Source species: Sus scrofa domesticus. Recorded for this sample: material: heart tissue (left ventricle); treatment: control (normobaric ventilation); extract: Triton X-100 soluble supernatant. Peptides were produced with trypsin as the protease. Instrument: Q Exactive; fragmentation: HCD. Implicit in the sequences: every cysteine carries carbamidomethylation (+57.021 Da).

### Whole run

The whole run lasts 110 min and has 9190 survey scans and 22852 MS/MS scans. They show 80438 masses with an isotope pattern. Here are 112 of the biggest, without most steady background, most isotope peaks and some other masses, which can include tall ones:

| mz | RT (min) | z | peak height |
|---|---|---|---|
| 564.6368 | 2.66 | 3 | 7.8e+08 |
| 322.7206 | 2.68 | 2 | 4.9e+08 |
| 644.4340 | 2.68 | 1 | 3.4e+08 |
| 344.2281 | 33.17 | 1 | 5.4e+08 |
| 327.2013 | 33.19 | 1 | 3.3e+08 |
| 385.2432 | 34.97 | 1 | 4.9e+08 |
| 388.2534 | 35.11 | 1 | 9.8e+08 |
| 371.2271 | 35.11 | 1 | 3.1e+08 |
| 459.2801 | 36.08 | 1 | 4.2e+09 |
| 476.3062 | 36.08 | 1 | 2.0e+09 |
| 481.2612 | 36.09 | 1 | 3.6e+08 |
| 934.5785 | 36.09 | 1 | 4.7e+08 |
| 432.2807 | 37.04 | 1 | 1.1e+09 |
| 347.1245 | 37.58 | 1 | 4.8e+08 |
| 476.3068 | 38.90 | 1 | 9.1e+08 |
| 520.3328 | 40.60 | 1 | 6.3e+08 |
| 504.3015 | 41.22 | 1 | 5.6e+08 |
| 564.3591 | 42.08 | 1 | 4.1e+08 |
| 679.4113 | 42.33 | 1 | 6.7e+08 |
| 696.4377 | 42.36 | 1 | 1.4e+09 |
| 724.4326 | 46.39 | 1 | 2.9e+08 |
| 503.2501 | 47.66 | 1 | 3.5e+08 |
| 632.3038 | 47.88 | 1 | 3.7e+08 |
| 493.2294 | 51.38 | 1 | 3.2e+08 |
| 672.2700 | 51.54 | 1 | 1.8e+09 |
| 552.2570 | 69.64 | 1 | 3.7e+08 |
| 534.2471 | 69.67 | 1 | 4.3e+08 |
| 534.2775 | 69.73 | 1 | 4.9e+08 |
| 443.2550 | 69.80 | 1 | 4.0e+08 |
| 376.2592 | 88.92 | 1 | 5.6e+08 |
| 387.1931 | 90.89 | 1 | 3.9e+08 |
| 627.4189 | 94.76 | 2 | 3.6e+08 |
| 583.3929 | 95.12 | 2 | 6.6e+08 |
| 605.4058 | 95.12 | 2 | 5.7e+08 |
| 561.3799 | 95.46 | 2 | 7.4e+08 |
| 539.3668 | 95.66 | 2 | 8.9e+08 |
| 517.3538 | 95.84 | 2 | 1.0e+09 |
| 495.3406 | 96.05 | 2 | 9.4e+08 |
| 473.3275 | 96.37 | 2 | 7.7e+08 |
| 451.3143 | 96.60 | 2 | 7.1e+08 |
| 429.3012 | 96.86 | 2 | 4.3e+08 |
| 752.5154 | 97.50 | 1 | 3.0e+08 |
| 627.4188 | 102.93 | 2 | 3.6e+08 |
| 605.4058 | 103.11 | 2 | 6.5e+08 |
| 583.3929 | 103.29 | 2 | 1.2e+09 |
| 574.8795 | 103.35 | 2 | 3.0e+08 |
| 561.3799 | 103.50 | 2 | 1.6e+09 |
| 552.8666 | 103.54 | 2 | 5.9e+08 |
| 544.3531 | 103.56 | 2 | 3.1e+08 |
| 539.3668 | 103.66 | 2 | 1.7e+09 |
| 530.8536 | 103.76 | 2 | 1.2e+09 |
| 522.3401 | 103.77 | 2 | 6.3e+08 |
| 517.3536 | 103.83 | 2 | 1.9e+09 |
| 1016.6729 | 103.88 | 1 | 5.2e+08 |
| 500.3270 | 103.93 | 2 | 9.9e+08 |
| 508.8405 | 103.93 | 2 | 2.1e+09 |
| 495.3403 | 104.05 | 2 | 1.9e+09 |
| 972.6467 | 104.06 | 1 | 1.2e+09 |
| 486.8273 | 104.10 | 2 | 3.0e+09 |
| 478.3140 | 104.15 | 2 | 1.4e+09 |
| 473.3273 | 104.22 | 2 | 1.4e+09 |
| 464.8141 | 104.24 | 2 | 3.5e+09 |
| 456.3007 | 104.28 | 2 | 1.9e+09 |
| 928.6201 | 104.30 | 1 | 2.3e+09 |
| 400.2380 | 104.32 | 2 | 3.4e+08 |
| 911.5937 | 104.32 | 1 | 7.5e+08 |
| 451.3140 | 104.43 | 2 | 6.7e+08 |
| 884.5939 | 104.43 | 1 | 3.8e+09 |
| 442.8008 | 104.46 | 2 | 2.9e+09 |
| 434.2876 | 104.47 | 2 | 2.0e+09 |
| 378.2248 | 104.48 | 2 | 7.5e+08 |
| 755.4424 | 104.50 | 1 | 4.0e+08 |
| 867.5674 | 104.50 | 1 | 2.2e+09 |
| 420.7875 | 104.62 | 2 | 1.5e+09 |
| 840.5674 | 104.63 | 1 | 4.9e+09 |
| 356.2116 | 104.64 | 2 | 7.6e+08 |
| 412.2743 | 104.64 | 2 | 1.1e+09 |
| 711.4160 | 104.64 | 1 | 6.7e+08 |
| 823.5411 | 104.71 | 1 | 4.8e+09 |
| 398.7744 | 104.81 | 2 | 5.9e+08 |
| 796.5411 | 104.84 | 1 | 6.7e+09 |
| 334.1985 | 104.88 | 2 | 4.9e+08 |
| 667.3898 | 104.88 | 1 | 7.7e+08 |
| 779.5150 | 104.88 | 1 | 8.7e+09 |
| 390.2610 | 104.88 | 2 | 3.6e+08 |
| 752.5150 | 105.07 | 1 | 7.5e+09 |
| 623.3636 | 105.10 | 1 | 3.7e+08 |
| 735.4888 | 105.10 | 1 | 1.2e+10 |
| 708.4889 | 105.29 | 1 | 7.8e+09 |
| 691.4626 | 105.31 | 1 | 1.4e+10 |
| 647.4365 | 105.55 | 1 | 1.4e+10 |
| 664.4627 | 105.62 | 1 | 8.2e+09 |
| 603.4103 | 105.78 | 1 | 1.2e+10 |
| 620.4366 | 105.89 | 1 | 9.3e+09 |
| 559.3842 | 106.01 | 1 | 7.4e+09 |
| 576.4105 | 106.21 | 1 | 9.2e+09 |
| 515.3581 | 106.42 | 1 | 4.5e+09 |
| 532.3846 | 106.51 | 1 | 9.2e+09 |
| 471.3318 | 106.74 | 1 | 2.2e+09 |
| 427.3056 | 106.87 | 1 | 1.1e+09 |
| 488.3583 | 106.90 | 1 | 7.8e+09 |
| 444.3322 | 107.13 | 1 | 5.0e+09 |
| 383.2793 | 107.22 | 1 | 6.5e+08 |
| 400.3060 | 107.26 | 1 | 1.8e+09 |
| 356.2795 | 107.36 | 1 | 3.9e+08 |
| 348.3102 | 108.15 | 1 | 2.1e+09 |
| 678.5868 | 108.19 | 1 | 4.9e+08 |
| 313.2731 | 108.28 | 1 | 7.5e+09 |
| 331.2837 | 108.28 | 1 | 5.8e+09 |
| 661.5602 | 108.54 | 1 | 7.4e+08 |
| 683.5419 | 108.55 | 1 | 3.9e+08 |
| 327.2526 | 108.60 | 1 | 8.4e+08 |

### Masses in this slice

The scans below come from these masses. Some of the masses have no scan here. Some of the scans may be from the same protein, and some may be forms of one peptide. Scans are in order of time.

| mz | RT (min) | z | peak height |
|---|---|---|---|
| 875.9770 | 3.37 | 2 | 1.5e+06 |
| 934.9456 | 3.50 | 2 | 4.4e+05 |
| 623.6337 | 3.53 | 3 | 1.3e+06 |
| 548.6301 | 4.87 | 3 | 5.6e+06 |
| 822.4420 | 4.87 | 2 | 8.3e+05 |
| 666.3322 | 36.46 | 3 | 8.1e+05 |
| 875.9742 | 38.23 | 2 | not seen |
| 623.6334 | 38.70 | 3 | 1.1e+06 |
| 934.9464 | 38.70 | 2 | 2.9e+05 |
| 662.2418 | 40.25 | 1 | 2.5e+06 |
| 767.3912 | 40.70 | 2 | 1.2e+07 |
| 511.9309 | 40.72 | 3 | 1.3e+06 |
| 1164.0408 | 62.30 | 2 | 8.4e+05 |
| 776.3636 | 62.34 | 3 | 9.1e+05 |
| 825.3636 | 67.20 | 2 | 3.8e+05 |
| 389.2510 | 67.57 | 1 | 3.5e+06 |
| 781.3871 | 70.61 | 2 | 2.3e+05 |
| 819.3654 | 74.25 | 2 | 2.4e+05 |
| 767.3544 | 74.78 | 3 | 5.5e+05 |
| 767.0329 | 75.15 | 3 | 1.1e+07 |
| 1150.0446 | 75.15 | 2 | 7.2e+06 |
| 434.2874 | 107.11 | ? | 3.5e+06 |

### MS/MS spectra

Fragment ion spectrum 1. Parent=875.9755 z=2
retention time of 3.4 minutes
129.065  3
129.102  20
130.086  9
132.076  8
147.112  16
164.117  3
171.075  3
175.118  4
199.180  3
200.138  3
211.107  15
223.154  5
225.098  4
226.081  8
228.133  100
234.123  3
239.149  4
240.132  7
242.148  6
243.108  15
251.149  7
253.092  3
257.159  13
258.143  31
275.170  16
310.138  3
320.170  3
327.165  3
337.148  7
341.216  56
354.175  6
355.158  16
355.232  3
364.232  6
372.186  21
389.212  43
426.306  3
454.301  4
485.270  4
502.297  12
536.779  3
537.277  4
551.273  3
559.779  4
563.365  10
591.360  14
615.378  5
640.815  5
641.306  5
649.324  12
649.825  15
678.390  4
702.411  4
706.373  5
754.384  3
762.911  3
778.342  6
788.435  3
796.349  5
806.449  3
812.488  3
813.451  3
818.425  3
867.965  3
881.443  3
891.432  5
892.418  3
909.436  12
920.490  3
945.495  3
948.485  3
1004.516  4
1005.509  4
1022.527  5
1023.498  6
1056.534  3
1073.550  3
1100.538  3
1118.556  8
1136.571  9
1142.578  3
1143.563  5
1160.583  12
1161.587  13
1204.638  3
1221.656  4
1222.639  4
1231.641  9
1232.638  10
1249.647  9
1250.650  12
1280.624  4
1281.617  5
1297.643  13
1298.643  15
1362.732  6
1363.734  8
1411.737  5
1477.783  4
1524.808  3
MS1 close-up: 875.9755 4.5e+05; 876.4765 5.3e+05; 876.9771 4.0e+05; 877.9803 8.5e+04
Best hit: VQLLHSQNT(fo)SLINQK
Assignment confidence: favoured, 75%
Also possible: VQLLHSQNTS(fo)LINQK [outside chance, 15%]
Protein: Myosin-7 (MYH7, P79293)
Matched peaks under the best match:
129.102 → y1-H2O
130.086 → y1-NH3
147.112 → y1
200.138 → a2
211.107 → b2-NH3
223.154 → int. LH-CO
225.098 → int. HS
228.133 → b2
242.148 → int. QL
243.108 → int. QN
251.149 → int. LH
257.159 → y2-H2O
258.143 → y2-NH3
275.170 → y2
341.216 → b3
355.232 → int. QLL
364.232 → int. LLH
372.186 → y3-NH3
389.212 → y3
426.306 → a4
454.301 → b4
485.270 → y4-NH3
502.297 → y4
537.277 → y9++
559.779 → b10-H2O++
563.365 → a5
591.360 → b5
615.378 → y5
640.815 → y11-NH3++
649.324 → y11++
649.825 → y11++ 13C
678.390 → b6
702.411 → y6
788.435 → b7-H2O
806.449 → b7
920.490 → b8
945.495 → y8
1056.534 → y9-NH3
1073.550 → y9
1118.556 → b10-H2O
1136.571 → b10
1142.578 → y10-H2O
1143.563 → y10-NH3
1160.583 → y10
1161.587 → y10 13C
1221.656 → a11
1231.641 → b11-H2O
1232.638 → b11-H2O 13C
1249.647 → b11
1250.650 → b11 13C
1280.624 → y11-NH3
1281.617 → y11-NH3 13C
1297.643 → y11
1298.643 → y11 13C
1362.732 → b12
1363.734 → b12 13C

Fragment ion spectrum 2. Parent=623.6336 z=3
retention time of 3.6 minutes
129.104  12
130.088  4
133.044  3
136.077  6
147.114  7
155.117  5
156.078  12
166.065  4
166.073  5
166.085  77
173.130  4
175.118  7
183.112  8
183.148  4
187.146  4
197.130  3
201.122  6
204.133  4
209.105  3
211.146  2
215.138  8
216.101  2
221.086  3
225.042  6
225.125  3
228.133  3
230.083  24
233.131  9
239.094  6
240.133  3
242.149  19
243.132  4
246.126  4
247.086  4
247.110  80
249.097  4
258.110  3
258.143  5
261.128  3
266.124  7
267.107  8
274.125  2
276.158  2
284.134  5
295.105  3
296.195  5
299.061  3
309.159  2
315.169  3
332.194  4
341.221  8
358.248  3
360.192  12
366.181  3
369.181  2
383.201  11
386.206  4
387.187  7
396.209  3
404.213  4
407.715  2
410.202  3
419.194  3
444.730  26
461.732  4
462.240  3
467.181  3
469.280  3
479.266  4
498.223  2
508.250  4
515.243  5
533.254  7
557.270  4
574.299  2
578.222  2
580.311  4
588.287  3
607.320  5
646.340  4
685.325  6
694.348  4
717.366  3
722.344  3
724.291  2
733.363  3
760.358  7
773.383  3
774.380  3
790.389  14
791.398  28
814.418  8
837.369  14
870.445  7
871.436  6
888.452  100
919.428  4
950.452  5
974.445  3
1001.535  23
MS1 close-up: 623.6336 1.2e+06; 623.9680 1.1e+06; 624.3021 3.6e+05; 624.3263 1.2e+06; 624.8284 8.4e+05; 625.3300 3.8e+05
Best hit: LEQHVDDLEGSLEQEK
Assignment confidence: probable, 90%
Protein: Myosin-7 (MYH7, P79293)
Matched peaks:
130.088 → y1-NH3
147.114 → y1
215.138 → a2
225.125 → b2-H2O
243.132 → b2
258.143 → y2-H2O
276.158 → y2
386.206 → y3-H2O
387.187 → y3-NH3
404.213 → y3
419.194 → b7++
508.250 → b4
515.243 → y4-H2O
533.254 → y4
607.320 → b5
646.340 → y5
722.344 → b6
733.363 → y6
790.389 → y7
837.369 → b7
919.428 → y8
950.452 → b8
Further peaks fit a co-eluting peptide: VM(ox)LPPNTFQGK (2+, m/z 624.33): y2 204.133, b2 247.110, y3 332.194, b3 360.192, y5 580.311, y6 694.348, y7 791.398, y8 888.452, y9 1001.535

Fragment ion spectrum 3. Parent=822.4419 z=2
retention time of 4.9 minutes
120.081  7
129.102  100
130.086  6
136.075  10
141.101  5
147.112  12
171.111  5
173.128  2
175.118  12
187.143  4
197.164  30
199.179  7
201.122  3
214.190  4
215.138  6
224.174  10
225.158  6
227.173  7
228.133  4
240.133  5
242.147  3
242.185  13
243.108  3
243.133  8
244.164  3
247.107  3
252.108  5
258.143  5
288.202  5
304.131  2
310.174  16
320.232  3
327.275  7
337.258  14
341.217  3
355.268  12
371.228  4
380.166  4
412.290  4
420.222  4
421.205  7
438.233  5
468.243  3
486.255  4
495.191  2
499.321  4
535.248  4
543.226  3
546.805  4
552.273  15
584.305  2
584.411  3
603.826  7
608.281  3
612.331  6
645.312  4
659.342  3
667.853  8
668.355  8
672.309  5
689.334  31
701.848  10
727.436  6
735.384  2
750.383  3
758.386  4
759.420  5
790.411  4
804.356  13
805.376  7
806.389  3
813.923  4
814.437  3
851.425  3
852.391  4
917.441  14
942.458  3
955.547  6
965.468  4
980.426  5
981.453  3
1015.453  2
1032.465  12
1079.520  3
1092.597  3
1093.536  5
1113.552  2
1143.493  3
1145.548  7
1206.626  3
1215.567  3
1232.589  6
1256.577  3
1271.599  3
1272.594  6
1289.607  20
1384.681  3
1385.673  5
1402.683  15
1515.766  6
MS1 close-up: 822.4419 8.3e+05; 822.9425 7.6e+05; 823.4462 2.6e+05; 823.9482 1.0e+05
Best hit: KLLGSLDIDHNQYK
Assignment confidence: secure, 99%
Protein: Myosin-7 (MYH7, P79293)
Matched peaks:
129.102 → y1-H2O
130.086 → y1-NH3
136.075 → immonium Y
147.112 → y1
171.111 → int. LG
173.128 → int. SL-CO
199.179 → int. LL-CO
201.122 → int. SL
214.190 → a2
224.174 → b2-H2O
225.158 → b2-NH3
227.173 → int. LL
240.133 → int. LGS-H2O
242.185 → b2
243.108 → int. NQ
252.108 → int. HN
258.143 → int. LGS
310.174 → y2
327.275 → a3
337.258 → b3-H2O
355.268 → b3
371.228 → int. LLGS
380.166 → int. HNQ
412.290 → b4
420.222 → y3-H2O
421.205 → y3-NH3
438.233 → y3
495.191 → int. DHNQ
499.321 → b5
535.248 → y4-NH3
543.226 → int. HNQY
546.805 → b10++
552.273 → y4
603.826 → b11++
608.281 → y10-NH3++
645.312 → y11++
659.342 → b12-NH3++
667.853 → b12++
668.355 → b12++ 13C
672.309 → y5-NH3
689.334 → y5
701.848 → y12++
727.436 → b7
758.386 → y13++
804.356 → y6
813.923 → p-NH3++
917.441 → y7
955.547 → b9
1015.453 → y8-NH3
1032.465 → y8
1092.597 → b10
1145.548 → y9
1206.626 → b11
1215.567 → y10-NH3
1232.589 → y10
1271.599 → y11-H2O
1272.594 → y11-NH3
1289.607 → y11
1384.681 → y12-H2O
1385.673 → y12-NH3
1402.683 → y12
1515.766 → y13

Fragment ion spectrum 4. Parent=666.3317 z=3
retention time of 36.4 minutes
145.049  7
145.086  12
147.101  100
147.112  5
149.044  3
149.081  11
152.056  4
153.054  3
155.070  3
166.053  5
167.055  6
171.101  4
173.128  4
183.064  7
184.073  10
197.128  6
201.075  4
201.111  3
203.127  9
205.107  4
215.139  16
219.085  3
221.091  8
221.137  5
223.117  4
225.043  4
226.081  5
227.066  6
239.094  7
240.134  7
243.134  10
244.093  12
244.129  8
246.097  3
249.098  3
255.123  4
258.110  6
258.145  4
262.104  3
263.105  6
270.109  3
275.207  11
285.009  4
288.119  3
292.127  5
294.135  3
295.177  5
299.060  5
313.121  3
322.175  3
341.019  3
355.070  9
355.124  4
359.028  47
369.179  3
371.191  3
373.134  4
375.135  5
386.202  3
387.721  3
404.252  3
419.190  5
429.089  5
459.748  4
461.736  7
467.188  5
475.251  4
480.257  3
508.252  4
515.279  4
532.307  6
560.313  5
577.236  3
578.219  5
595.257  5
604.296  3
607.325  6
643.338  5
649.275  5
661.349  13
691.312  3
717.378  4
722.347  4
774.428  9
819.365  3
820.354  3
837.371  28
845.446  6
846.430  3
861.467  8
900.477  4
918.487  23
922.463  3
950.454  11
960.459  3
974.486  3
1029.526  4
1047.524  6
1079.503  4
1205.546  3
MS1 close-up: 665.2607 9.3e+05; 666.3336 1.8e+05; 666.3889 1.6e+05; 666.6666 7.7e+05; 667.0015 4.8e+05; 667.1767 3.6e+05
Compared with scan 2, this peptide measures about 128.09 Da heavier. Shared peaks include scan 2's b2, b4, b5, b6, b7, b7++, b8 and y1. Moved by the same mass: that scan's y2 to 404.252 (y3 here), y3 to 532.307 (y4 here), y4 to 661.349 (y5 here), y5 to 774.428 (y6 here), y6 to 861.467 (y7 here).
Best hit: LEQHVDDLEGSLEQEKK
Assignment confidence: secure, 99%
Protein: Myosin-7 (MYH7, P79293)
Matched peaks:
147.112 → y1
215.139 → a2
243.134 → b2
258.145 → y4-NH3++
275.207 → y2
322.175 → y5-H2O++
371.191 → b3
386.202 → int. QEK
387.721 → y6++
404.252 → y3
419.190 → b7++
459.748 → y8++
467.188 → int. HVDD
480.257 → a4
508.252 → b4
515.279 → y4-NH3
532.307 → y4
607.325 → b5
643.338 → y5-H2O
661.349 → y5
722.347 → b6
774.428 → y6
819.365 → b7-H2O
820.354 → b7-NH3
837.371 → b7
861.467 → y7
900.477 → y8-H2O
918.487 → y8
922.463 → a8
950.454 → b8
1029.526 → y9-H2O
1047.524 → y9
1079.503 → b9
1205.546 → b11-H2O

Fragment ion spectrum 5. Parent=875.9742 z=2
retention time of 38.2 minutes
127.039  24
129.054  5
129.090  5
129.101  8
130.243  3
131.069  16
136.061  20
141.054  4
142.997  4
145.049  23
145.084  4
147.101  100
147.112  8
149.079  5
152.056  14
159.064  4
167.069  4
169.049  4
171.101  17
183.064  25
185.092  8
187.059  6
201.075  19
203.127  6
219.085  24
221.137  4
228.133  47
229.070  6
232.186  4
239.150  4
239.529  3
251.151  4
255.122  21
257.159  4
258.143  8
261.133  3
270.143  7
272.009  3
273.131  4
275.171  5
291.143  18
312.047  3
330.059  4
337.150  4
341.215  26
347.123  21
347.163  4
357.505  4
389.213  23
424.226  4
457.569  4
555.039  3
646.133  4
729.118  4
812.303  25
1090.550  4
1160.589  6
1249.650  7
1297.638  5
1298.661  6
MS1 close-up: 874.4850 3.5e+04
Best hit: VQLLHSQNTS(fo)LINQK
Assignment confidence: outside chance, 35%
Also possible: VQLLHS(fo)QNTSLINQK [outside chance, 35%]; VQLLHSQNT(fo)SLINQK [outside chance, 15%]
Protein: Myosin-7 (MYH7, P79293)
Matched peaks under the best match:
129.101 → y1-H2O
147.112 → y1
228.133 → b2
257.159 → y2-H2O
258.143 → y2-NH3
275.171 → y2
341.215 → b3
389.213 → y3
1160.589 → y10
1249.650 → b11
1297.638 → y11

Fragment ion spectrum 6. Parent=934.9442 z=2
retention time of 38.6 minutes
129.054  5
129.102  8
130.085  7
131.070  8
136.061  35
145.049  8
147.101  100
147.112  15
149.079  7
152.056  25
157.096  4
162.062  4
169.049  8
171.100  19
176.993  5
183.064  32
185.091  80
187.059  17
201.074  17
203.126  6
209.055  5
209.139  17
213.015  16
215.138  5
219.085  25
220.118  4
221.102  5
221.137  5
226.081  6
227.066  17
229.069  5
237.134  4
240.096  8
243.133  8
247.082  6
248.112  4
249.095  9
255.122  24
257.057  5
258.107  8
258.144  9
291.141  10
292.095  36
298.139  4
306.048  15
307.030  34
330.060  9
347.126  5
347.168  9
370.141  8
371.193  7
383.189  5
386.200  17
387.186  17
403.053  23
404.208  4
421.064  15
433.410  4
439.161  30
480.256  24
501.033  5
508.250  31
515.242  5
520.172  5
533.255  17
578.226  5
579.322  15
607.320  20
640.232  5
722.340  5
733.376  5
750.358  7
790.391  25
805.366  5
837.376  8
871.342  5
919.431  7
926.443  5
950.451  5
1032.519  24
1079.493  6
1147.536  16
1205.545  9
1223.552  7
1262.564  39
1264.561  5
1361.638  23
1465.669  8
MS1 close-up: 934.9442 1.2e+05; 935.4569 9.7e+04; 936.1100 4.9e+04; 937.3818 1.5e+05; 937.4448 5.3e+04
Same neutral mass as scan 2, at another charge, but 35 min later. The peaks in common include scan 2's b7, b8, y1, y3, y4, y6, y7 and y8.
Best hit: LEQHVDDLEGSLEQEK
Assignment confidence: secure, 99%
Protein: Myosin-7 (MYH7, P79293)
Matched peaks:
129.102 → y1-H2O
130.085 → y1-NH3
147.112 → y1
215.138 → a2
243.133 → b2
258.144 → y2-H2O
371.193 → b3
386.200 → y3-H2O
387.186 → y3-NH3
404.208 → y3
480.256 → a4
508.250 → b4
515.242 → y4-H2O
533.255 → y4
579.322 → a5
607.320 → b5
722.340 → b6
733.376 → y6
790.391 → y7
805.366 → y14-NH3++
837.376 → b7
919.431 → y8
926.443 → p-NH3++
950.451 → b8
1032.519 → y9
1079.493 → b9
1147.536 → y10
1205.545 → b11-H2O
1223.552 → b11
1262.564 → y11
1361.638 → y12
1465.669 → b13

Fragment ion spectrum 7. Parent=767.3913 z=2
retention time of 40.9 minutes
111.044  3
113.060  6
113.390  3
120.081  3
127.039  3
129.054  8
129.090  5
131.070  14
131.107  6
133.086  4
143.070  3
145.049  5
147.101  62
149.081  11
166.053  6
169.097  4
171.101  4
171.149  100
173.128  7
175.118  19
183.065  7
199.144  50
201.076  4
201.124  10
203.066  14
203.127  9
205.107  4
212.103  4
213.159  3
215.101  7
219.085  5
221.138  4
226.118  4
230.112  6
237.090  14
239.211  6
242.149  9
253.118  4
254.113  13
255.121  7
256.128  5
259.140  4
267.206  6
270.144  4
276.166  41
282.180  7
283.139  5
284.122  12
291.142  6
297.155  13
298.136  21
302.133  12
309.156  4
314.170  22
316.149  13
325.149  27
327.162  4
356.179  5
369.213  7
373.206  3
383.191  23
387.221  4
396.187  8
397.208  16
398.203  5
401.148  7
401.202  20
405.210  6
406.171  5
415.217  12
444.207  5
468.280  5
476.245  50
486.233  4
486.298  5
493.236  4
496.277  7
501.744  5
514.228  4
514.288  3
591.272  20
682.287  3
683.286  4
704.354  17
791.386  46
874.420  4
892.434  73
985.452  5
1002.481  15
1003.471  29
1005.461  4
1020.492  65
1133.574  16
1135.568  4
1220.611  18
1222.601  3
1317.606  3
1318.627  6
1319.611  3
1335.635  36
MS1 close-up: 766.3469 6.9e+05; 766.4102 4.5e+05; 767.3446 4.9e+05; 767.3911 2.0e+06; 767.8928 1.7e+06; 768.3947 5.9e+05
Best hit: VVDSLQTSLDAETR
Assignment confidence: secure, 99%
Protein: Myosin-7 (MYH7, P79293)
Matched peaks:
171.149 → a2
173.128 → int. SL-CO
175.118 → y1
199.144 → b2
201.124 → int. SL
203.066 → int. DS
212.103 → int. QT-H2O
215.101 → int. VD
230.112 → int. QT
242.149 → int. LQ
259.140 → y2-NH3
276.166 → y2
284.122 → int. VDS-H2O
298.136 → int. DSL-H2O
302.133 → int. VDS
314.170 → b3
316.149 → int. DSL
373.206 → a4
383.191 → b4-H2O
401.202 → b4
405.210 → y3
415.217 → int. VDSL
444.207 → int. DSLQ
476.245 → y4
496.277 → b5-H2O
501.744 → y9-H2O++
514.288 → b5
591.272 → y5
704.354 → y6
791.386 → y7
874.420 → y8-H2O
892.434 → y8
1002.481 → y9-H2O
1003.471 → y9-NH3
1020.492 → y9
1133.574 → y10
1220.611 → y11
1335.635 → y12

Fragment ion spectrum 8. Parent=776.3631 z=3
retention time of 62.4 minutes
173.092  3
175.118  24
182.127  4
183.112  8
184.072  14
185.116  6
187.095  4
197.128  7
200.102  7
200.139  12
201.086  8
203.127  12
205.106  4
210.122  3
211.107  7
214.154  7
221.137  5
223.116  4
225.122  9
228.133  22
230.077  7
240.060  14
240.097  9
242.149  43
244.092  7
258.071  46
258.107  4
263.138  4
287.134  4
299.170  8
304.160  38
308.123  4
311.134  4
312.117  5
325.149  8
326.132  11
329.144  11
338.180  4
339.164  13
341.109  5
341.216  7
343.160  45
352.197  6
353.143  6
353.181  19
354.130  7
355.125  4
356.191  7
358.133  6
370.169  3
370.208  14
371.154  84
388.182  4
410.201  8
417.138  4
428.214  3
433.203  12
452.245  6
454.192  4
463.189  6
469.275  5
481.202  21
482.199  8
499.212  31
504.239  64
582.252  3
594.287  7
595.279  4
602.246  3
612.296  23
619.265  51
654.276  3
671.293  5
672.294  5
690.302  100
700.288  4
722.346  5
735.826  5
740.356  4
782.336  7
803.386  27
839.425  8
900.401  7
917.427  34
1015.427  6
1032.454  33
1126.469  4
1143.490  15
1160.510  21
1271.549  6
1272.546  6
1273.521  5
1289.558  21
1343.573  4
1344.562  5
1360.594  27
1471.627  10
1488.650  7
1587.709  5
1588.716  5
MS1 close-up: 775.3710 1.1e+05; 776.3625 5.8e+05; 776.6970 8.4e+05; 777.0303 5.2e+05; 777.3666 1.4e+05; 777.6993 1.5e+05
Best hit: (fo)-NDLQLQVQAEQDNLADAEER
Assignment confidence: probable, 85%
Protein: Myosin-7 (MYH7, P79293)
Matched peaks:
173.092 → int. AE-CO
175.118 → y1
200.102 → int. QA
200.139 → int. QV-CO
201.086 → int. AE
214.154 → int. LQ-CO
228.133 → int. QV
230.077 → a2
240.060 → b2-H2O
240.097 → int. EQ-H2O
242.149 → int. LQ
244.092 → int. QD
258.071 → b2
258.107 → int. EQ
287.134 → y2-NH3
299.170 → int. VQA
304.160 → y2
311.134 → int. QAE-H2O
329.144 → int. QAE
341.216 → int. LQV
343.160 → a3
353.143 → b3-H2O
354.130 → b3-NH3
356.191 → int. QVQ
358.133 → int. QDN
370.208 → int. QLQ
371.154 → b3
428.214 → int. VQAE
433.203 → y3
469.275 → int. QLQV
481.202 → b4-H2O
499.212 → b4
504.239 → y4
594.287 → b5-H2O
612.296 → b5
619.265 → y5
672.294 → y6-H2O
690.302 → y6
722.346 → b6-H2O
735.826 → y13-H2O++
740.356 → b6
803.386 → y7
839.425 → b7
900.401 → y8-NH3
917.427 → y8
1015.427 → y9-NH3
1032.454 → y9
1143.490 → y10-NH3
1160.510 → y10
1271.549 → y11-H2O
1272.546 → y11-H2O 13C
1289.558 → y11
1343.573 → y12-NH3
1360.594 → y12
1471.627 → y13-NH3
1488.650 → y13
1587.709 → y14
1588.716 → y14 13C

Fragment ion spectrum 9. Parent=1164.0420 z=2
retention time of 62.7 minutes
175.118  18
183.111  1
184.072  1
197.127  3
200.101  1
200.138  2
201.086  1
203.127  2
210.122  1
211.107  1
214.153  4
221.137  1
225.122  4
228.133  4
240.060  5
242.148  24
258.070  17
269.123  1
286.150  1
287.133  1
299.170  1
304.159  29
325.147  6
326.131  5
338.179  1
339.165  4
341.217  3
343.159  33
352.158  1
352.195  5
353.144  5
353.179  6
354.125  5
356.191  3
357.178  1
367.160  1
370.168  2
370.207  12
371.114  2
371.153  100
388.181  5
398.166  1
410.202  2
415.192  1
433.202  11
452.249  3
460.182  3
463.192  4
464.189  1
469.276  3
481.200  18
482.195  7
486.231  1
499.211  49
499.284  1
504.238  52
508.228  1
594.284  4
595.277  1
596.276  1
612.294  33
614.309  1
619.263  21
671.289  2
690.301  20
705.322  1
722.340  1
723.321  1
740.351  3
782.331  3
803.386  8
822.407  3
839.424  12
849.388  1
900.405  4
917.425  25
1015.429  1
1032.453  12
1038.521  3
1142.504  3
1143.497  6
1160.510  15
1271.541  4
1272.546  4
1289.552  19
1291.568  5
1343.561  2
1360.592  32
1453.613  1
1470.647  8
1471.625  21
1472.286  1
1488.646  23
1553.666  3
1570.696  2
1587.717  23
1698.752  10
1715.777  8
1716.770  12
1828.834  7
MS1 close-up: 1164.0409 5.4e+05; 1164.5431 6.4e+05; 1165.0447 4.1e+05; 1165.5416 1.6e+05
Same neutral mass as scan 8, at another charge and at about the same time. Shared peaks include scan 8's y7, y8, y9, y10, y11, y12, y13 and y14.
Best hit: (fo)-NDLQLQVQAEQDNLADAEER
Assignment confidence: favoured, 75%
Protein: Myosin-7 (MYH7, P79293), if the peptide is right
Matched peaks:
175.118 → y1
200.101 → int. QA
200.138 → int. QV-CO
201.086 → int. AE
214.153 → int. LQ-CO
228.133 → int. QV
240.060 → b2-H2O
242.148 → int. LQ
258.070 → b2
286.150 → y2-H2O
287.133 → y2-NH3
299.170 → int. VQA
304.159 → y2
341.217 → int. LQV
343.159 → a3
353.144 → b3-H2O
354.125 → b3-NH3
356.191 → int. QVQ
370.207 → int. QLQ
371.153 → b3
415.192 → y3-H2O
433.202 → y3
469.276 → int. QLQV
481.200 → b4-H2O
486.231 → y4-H2O
499.211 → b4
504.238 → y4
594.284 → b5-H2O
612.294 → b5
619.263 → y5
690.301 → y6
722.340 → b6-H2O
723.321 → b6-NH3
740.351 → b6
803.386 → y7
839.424 → b7
849.388 → y15-H2O++
900.405 → y8-NH3
917.425 → y8
1015.429 → y9-NH3
1032.453 → y9
1038.521 → b9
1142.504 → y10-H2O
1160.510 → y10
1271.541 → y11-H2O
1272.546 → y11-H2O 13C
1289.552 → y11
1343.561 → y12-NH3
1360.592 → y12
1470.647 → y13-H2O
1471.625 → y13-NH3
1488.646 → y13
1570.696 → y14-NH3
1587.717 → y14
1698.752 → y15-NH3
1715.777 → y15
1716.770 → y15 13C

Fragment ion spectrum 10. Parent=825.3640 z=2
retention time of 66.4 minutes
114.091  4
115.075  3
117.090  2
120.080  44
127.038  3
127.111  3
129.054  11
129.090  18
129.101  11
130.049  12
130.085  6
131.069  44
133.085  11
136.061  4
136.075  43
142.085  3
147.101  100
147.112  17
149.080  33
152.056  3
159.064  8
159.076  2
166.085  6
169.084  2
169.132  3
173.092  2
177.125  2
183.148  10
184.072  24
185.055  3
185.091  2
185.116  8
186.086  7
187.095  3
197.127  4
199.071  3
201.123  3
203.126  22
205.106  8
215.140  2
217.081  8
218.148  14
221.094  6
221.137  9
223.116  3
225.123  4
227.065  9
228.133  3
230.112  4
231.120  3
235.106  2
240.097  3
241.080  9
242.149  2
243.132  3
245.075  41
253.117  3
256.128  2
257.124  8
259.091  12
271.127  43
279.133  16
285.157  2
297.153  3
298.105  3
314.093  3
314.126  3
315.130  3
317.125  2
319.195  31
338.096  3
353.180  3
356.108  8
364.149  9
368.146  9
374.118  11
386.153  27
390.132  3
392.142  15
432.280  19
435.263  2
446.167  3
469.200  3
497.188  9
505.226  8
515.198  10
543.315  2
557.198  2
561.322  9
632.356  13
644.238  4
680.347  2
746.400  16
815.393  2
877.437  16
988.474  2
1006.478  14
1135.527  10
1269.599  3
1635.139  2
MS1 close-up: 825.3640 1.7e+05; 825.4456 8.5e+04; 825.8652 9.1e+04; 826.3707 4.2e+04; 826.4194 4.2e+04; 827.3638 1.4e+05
Best hit: (fo)-LEDEEEMNAELTAK
Assignment confidence: favoured, 80%
Protein: Myosin-7 (MYH7, P79293), if the peptide is right
Matched peaks:
114.091 → a1
129.101 → y1-H2O
130.085 → y1-NH3
142.085 → b1
147.112 → y1
201.123 → y2-NH3
218.148 → y2
243.132 → a2
253.117 → b2-H2O
271.127 → b2
315.130 → int. NAE
317.125 → int. MNA
319.195 → y3
356.108 → int. EDE-H2O
368.146 → b3-H2O
374.118 → int. EDE
386.153 → b3
390.132 → int. EEM
432.280 → y4
446.167 → int. EMNA
497.188 → b4-H2O
515.198 → b4
543.315 → y5-H2O
561.322 → y5
632.356 → y6
644.238 → b5
746.400 → y7
877.437 → y8
988.474 → y9-H2O
1006.478 → y9
1135.527 → y10

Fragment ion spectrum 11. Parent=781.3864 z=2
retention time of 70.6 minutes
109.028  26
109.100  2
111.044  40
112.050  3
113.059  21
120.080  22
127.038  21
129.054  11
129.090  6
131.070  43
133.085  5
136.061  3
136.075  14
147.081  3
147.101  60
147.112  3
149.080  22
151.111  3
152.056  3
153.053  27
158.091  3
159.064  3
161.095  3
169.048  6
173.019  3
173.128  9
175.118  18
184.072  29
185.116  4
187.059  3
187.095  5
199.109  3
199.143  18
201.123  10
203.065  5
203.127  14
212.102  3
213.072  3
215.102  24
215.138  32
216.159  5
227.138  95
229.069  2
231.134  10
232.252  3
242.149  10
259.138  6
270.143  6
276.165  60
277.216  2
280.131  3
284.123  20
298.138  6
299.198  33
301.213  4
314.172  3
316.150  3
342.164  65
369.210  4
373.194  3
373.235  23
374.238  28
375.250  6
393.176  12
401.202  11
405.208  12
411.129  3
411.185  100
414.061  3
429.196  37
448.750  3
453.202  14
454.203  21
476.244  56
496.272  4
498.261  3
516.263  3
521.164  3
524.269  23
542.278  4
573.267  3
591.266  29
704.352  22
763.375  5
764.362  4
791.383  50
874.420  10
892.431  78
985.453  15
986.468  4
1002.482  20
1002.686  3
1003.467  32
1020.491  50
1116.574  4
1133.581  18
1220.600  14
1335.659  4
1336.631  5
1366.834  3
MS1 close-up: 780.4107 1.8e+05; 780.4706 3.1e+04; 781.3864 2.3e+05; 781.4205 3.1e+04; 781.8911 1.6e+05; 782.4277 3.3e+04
Against scan 7, this peptide measures about 27.99 Da heavier. The peaks in common include that scan's y4, y5, y6, y7, y8, y9, y10 and y11. Moved by the same mass: scan 7's b2 to 227.138, b3 to 342.164, b4 to 429.196, b5 to 542.278.
Best hit: (fo)-VVDSLQTSLDAETR
Assignment confidence: probable, 90%
Protein: Myosin-7 (MYH7, P79293)
Matched peaks:
158.091 → y1-NH3
173.128 → int. SL-CO
175.118 → y1
199.143 → a2
201.123 → int. SL
203.065 → int. DS
215.102 → int. VD
227.138 → b2
242.149 → int. LQ
259.138 → y2-NH3
276.165 → y2
298.138 → int. DSL-H2O
314.172 → a3
316.150 → int. DSL
342.164 → b3
401.202 → a4
405.208 → y3
411.185 → b4-H2O
429.196 → b4
476.244 → y4
524.269 → b5-H2O
542.278 → b5
591.266 → y5
704.352 → y6
791.383 → y7
874.420 → y8-H2O
892.431 → y8
1002.482 → y9-H2O
1003.467 → y9-NH3
1020.491 → y9
1133.581 → y10
1220.600 → y11

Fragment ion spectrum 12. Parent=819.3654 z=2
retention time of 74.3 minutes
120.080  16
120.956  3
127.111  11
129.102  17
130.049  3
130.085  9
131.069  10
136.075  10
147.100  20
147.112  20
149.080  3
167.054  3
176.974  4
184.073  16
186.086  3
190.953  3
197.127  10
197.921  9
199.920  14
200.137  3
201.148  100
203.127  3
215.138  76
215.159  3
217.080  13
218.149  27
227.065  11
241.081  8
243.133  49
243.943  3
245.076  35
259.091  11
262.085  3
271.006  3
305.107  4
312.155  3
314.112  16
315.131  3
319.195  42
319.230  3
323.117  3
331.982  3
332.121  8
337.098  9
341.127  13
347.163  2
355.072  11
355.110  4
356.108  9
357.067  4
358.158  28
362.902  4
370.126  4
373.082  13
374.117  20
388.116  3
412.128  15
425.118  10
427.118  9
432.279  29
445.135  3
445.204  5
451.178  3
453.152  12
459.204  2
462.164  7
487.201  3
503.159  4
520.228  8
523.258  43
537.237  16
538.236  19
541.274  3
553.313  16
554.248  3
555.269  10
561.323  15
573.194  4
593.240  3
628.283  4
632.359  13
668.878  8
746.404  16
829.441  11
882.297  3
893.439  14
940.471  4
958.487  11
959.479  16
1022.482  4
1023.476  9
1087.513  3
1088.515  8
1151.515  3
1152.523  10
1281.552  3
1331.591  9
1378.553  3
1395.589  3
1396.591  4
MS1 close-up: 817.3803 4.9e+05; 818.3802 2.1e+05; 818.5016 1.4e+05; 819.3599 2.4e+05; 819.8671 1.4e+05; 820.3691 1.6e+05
Best hit: LEDEEEM(ox)NAELTAK
Assignment confidence: secure, 99%
Protein: Myosin-7 (MYH7, P79293)
Matched peaks:
129.102 → y1-H2O
130.085 → y1-NH3
147.112 → y1
200.137 → y2-H2O
215.138 → a2
218.149 → y2
243.133 → b2
315.131 → int. NAE
319.195 → y3
356.108 → int. EDE-H2O
358.158 → b3
374.117 → int. EDE
432.279 → y4
459.204 → a4
462.164 → int. EM(ox)NA
487.201 → b4
503.159 → int. EDEE
561.323 → y5
632.359 → y6
746.404 → y7
829.441 → y8-CH4SO
893.439 → y8
1022.482 → y9
1151.515 → y10
1331.591 → y12-CH4SO
1378.553 → y12-NH3
1395.589 → y12
1396.591 → y12 13C

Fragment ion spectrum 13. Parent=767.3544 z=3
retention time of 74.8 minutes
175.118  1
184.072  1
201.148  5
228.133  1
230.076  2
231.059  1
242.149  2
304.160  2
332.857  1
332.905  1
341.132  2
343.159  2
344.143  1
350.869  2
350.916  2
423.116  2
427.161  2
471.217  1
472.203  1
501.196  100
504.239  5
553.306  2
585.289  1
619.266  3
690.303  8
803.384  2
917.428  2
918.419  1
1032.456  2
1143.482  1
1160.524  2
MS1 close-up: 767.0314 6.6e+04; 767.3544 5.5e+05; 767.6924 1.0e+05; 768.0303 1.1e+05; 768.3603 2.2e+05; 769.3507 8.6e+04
Relative to scan 8, this peptide measures about 27.03 Da lighter. Shared peaks include scan 8's y2, y4, y5, y6, y7, y8, y9 and y10.
Best hit: N(deam)DLQLQVQAEQDNLADAEER
Assignment confidence: favoured, 70%
Also possible: NDLQ(deam)LQVQAEQDNLADAEER [outside chance, 20%]
Protein: Myosin-7 (MYH7, P79293)
Matched peaks under the best match:
175.118 → y1
231.059 → b2
304.160 → y2
343.159 → int. DNL
344.143 → b3
471.217 → int. QDNL
472.203 → b4
504.239 → y4
585.289 → b5
619.266 → y5
690.303 → y6
803.384 → y7
917.428 → y8
1032.456 → y9
1143.482 → y10-NH3
1160.524 → y10

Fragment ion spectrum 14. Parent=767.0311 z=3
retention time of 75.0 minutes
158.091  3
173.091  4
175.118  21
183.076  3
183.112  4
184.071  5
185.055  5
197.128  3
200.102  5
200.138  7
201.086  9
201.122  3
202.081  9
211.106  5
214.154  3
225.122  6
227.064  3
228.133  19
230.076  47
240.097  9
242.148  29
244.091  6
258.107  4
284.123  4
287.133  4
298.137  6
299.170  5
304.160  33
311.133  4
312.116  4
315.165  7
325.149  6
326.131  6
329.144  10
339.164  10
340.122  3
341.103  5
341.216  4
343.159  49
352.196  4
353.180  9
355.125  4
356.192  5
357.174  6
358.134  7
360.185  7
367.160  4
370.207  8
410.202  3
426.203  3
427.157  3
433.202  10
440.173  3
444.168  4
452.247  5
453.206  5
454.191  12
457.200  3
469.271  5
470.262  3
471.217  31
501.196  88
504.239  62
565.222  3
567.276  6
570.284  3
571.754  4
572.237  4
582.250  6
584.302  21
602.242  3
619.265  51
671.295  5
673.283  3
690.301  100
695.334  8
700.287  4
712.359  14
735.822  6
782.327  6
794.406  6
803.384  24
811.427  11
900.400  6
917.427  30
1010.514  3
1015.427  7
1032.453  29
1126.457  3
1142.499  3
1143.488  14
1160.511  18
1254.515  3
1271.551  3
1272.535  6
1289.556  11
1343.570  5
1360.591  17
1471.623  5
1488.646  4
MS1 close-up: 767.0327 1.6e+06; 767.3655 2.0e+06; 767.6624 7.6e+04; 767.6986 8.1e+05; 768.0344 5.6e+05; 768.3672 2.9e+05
Against scan 8, this peptide measures about 28.00 Da lighter. Shared peaks include scan 8's y6, y7, y8, y9, y10, y11, y12 and y13. Shifted by that mass: scan 8's b2 to 230.076, b3 to 343.159, b4 to 471.217, b5 to 584.302, b6 to 712.359.
Best hit: NDLQLQVQAEQDNLADAEER
Assignment confidence: secure, 99%
Protein: Myosin-7 (MYH7, P79293)
Matched peaks:
158.091 → y1-NH3
173.091 → int. AE-CO
175.118 → y1
183.076 → int. AE-H2O
200.102 → int. QA
200.138 → int. QV-CO
201.086 → int. AE
202.081 → a2
214.154 → int. LQ-CO
228.133 → int. QV
230.076 → b2
240.097 → int. EQ-H2O
242.148 → int. LQ
244.091 → int. QD
258.107 → int. EQ
287.133 → y2-NH3
299.170 → int. VQA
304.160 → y2
311.133 → int. QAE-H2O
315.165 → a3
325.149 → b3-H2O
326.131 → b3-NH3
329.144 → int. QAE
341.216 → int. LQV
343.159 → b3
356.192 → int. QVQ
357.174 → int. DLQ
358.134 → int. QDN
370.207 → int. QLQ
433.202 → y3
444.168 → int. AEQD
453.206 → b4-H2O
454.191 → b4-NH3
457.200 → int. QAEQ
469.271 → int. QLQV
470.262 → int. DLQL
471.217 → b4
504.239 → y4
567.276 → b5-NH3
571.754 → y10-H2O++
584.302 → b5
602.242 → y5-NH3
619.265 → y5
690.301 → y6
695.334 → b6-NH3
712.359 → b6
735.822 → y13-H2O++
794.406 → b7-NH3
803.384 → y7
811.427 → b7
900.400 → y8-NH3
917.427 → y8
1010.514 → b9
1015.427 → y9-NH3
1032.453 → y9
1142.499 → y10-H2O
1143.488 → y10-NH3
1160.511 → y10
1271.551 → y11-H2O
1272.535 → y11-NH3
1289.556 → y11
1343.570 → y12-NH3
1360.591 → y12
1471.623 → y13-NH3
1488.646 → y13

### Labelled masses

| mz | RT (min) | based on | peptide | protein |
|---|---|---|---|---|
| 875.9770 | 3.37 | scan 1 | VQLLHSQNT(fo)SLINQK (site uncertain) | MYH7 |
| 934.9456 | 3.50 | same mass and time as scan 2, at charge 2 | LEQHVDDLEGSLEQEK | MYH7 |
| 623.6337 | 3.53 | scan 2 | LEQHVDDLEGSLEQEK | MYH7 |
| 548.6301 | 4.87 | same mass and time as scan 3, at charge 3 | KLLGSLDIDHNQYK | MYH7 |
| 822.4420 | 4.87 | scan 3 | KLLGSLDIDHNQYK | MYH7 |
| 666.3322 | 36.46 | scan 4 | LEQHVDDLEGSLEQEKK | MYH7 |
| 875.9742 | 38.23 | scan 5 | VQLLHSQNTS(fo)LINQK (site uncertain) | MYH7 |
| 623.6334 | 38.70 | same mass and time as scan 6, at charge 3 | LEQHVDDLEGSLEQEK | MYH7 |
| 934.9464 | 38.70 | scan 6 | LEQHVDDLEGSLEQEK | MYH7 |
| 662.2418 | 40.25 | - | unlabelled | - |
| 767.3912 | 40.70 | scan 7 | VVDSLQTSLDAETR | MYH7 |
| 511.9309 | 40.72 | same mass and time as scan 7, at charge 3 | VVDSLQTSLDAETR | MYH7 |
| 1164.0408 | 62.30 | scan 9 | (fo)-NDLQLQVQAEQDNLADAEER (uncertain) | MYH7, if the peptide is right |
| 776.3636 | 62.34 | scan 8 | (fo)-NDLQLQVQAEQDNLADAEER | MYH7 |
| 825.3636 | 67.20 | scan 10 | (fo)-LEDEEEMNAELTAK (uncertain) | MYH7, if the peptide is right |
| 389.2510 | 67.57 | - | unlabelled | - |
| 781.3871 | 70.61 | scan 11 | (fo)-VVDSLQTSLDAETR | MYH7 |
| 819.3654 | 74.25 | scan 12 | LEDEEEM(ox)NAELTAK | MYH7 |
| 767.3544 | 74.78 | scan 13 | N(deam)DLQLQVQAEQDNLADAEER (site uncertain) | MYH7 |
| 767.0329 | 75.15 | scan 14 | NDLQLQVQAEQDNLADAEER | MYH7 |
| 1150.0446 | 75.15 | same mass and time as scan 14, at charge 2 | NDLQLQVQAEQDNLADAEER | MYH7 |
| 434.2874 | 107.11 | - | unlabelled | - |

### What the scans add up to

- Scans 1, 2, 3, 4, 5, 6, 7, 8, 11, 12, 13 and 14: 7 peptides of Myosin-7 (MYH7, P79293). These scans cover residues 744-757, 885-904, 926-939, 1027-1043, 1593-1606 and 1713-1727 of its 1935 residues. Scans 9 and 10 may belong here too.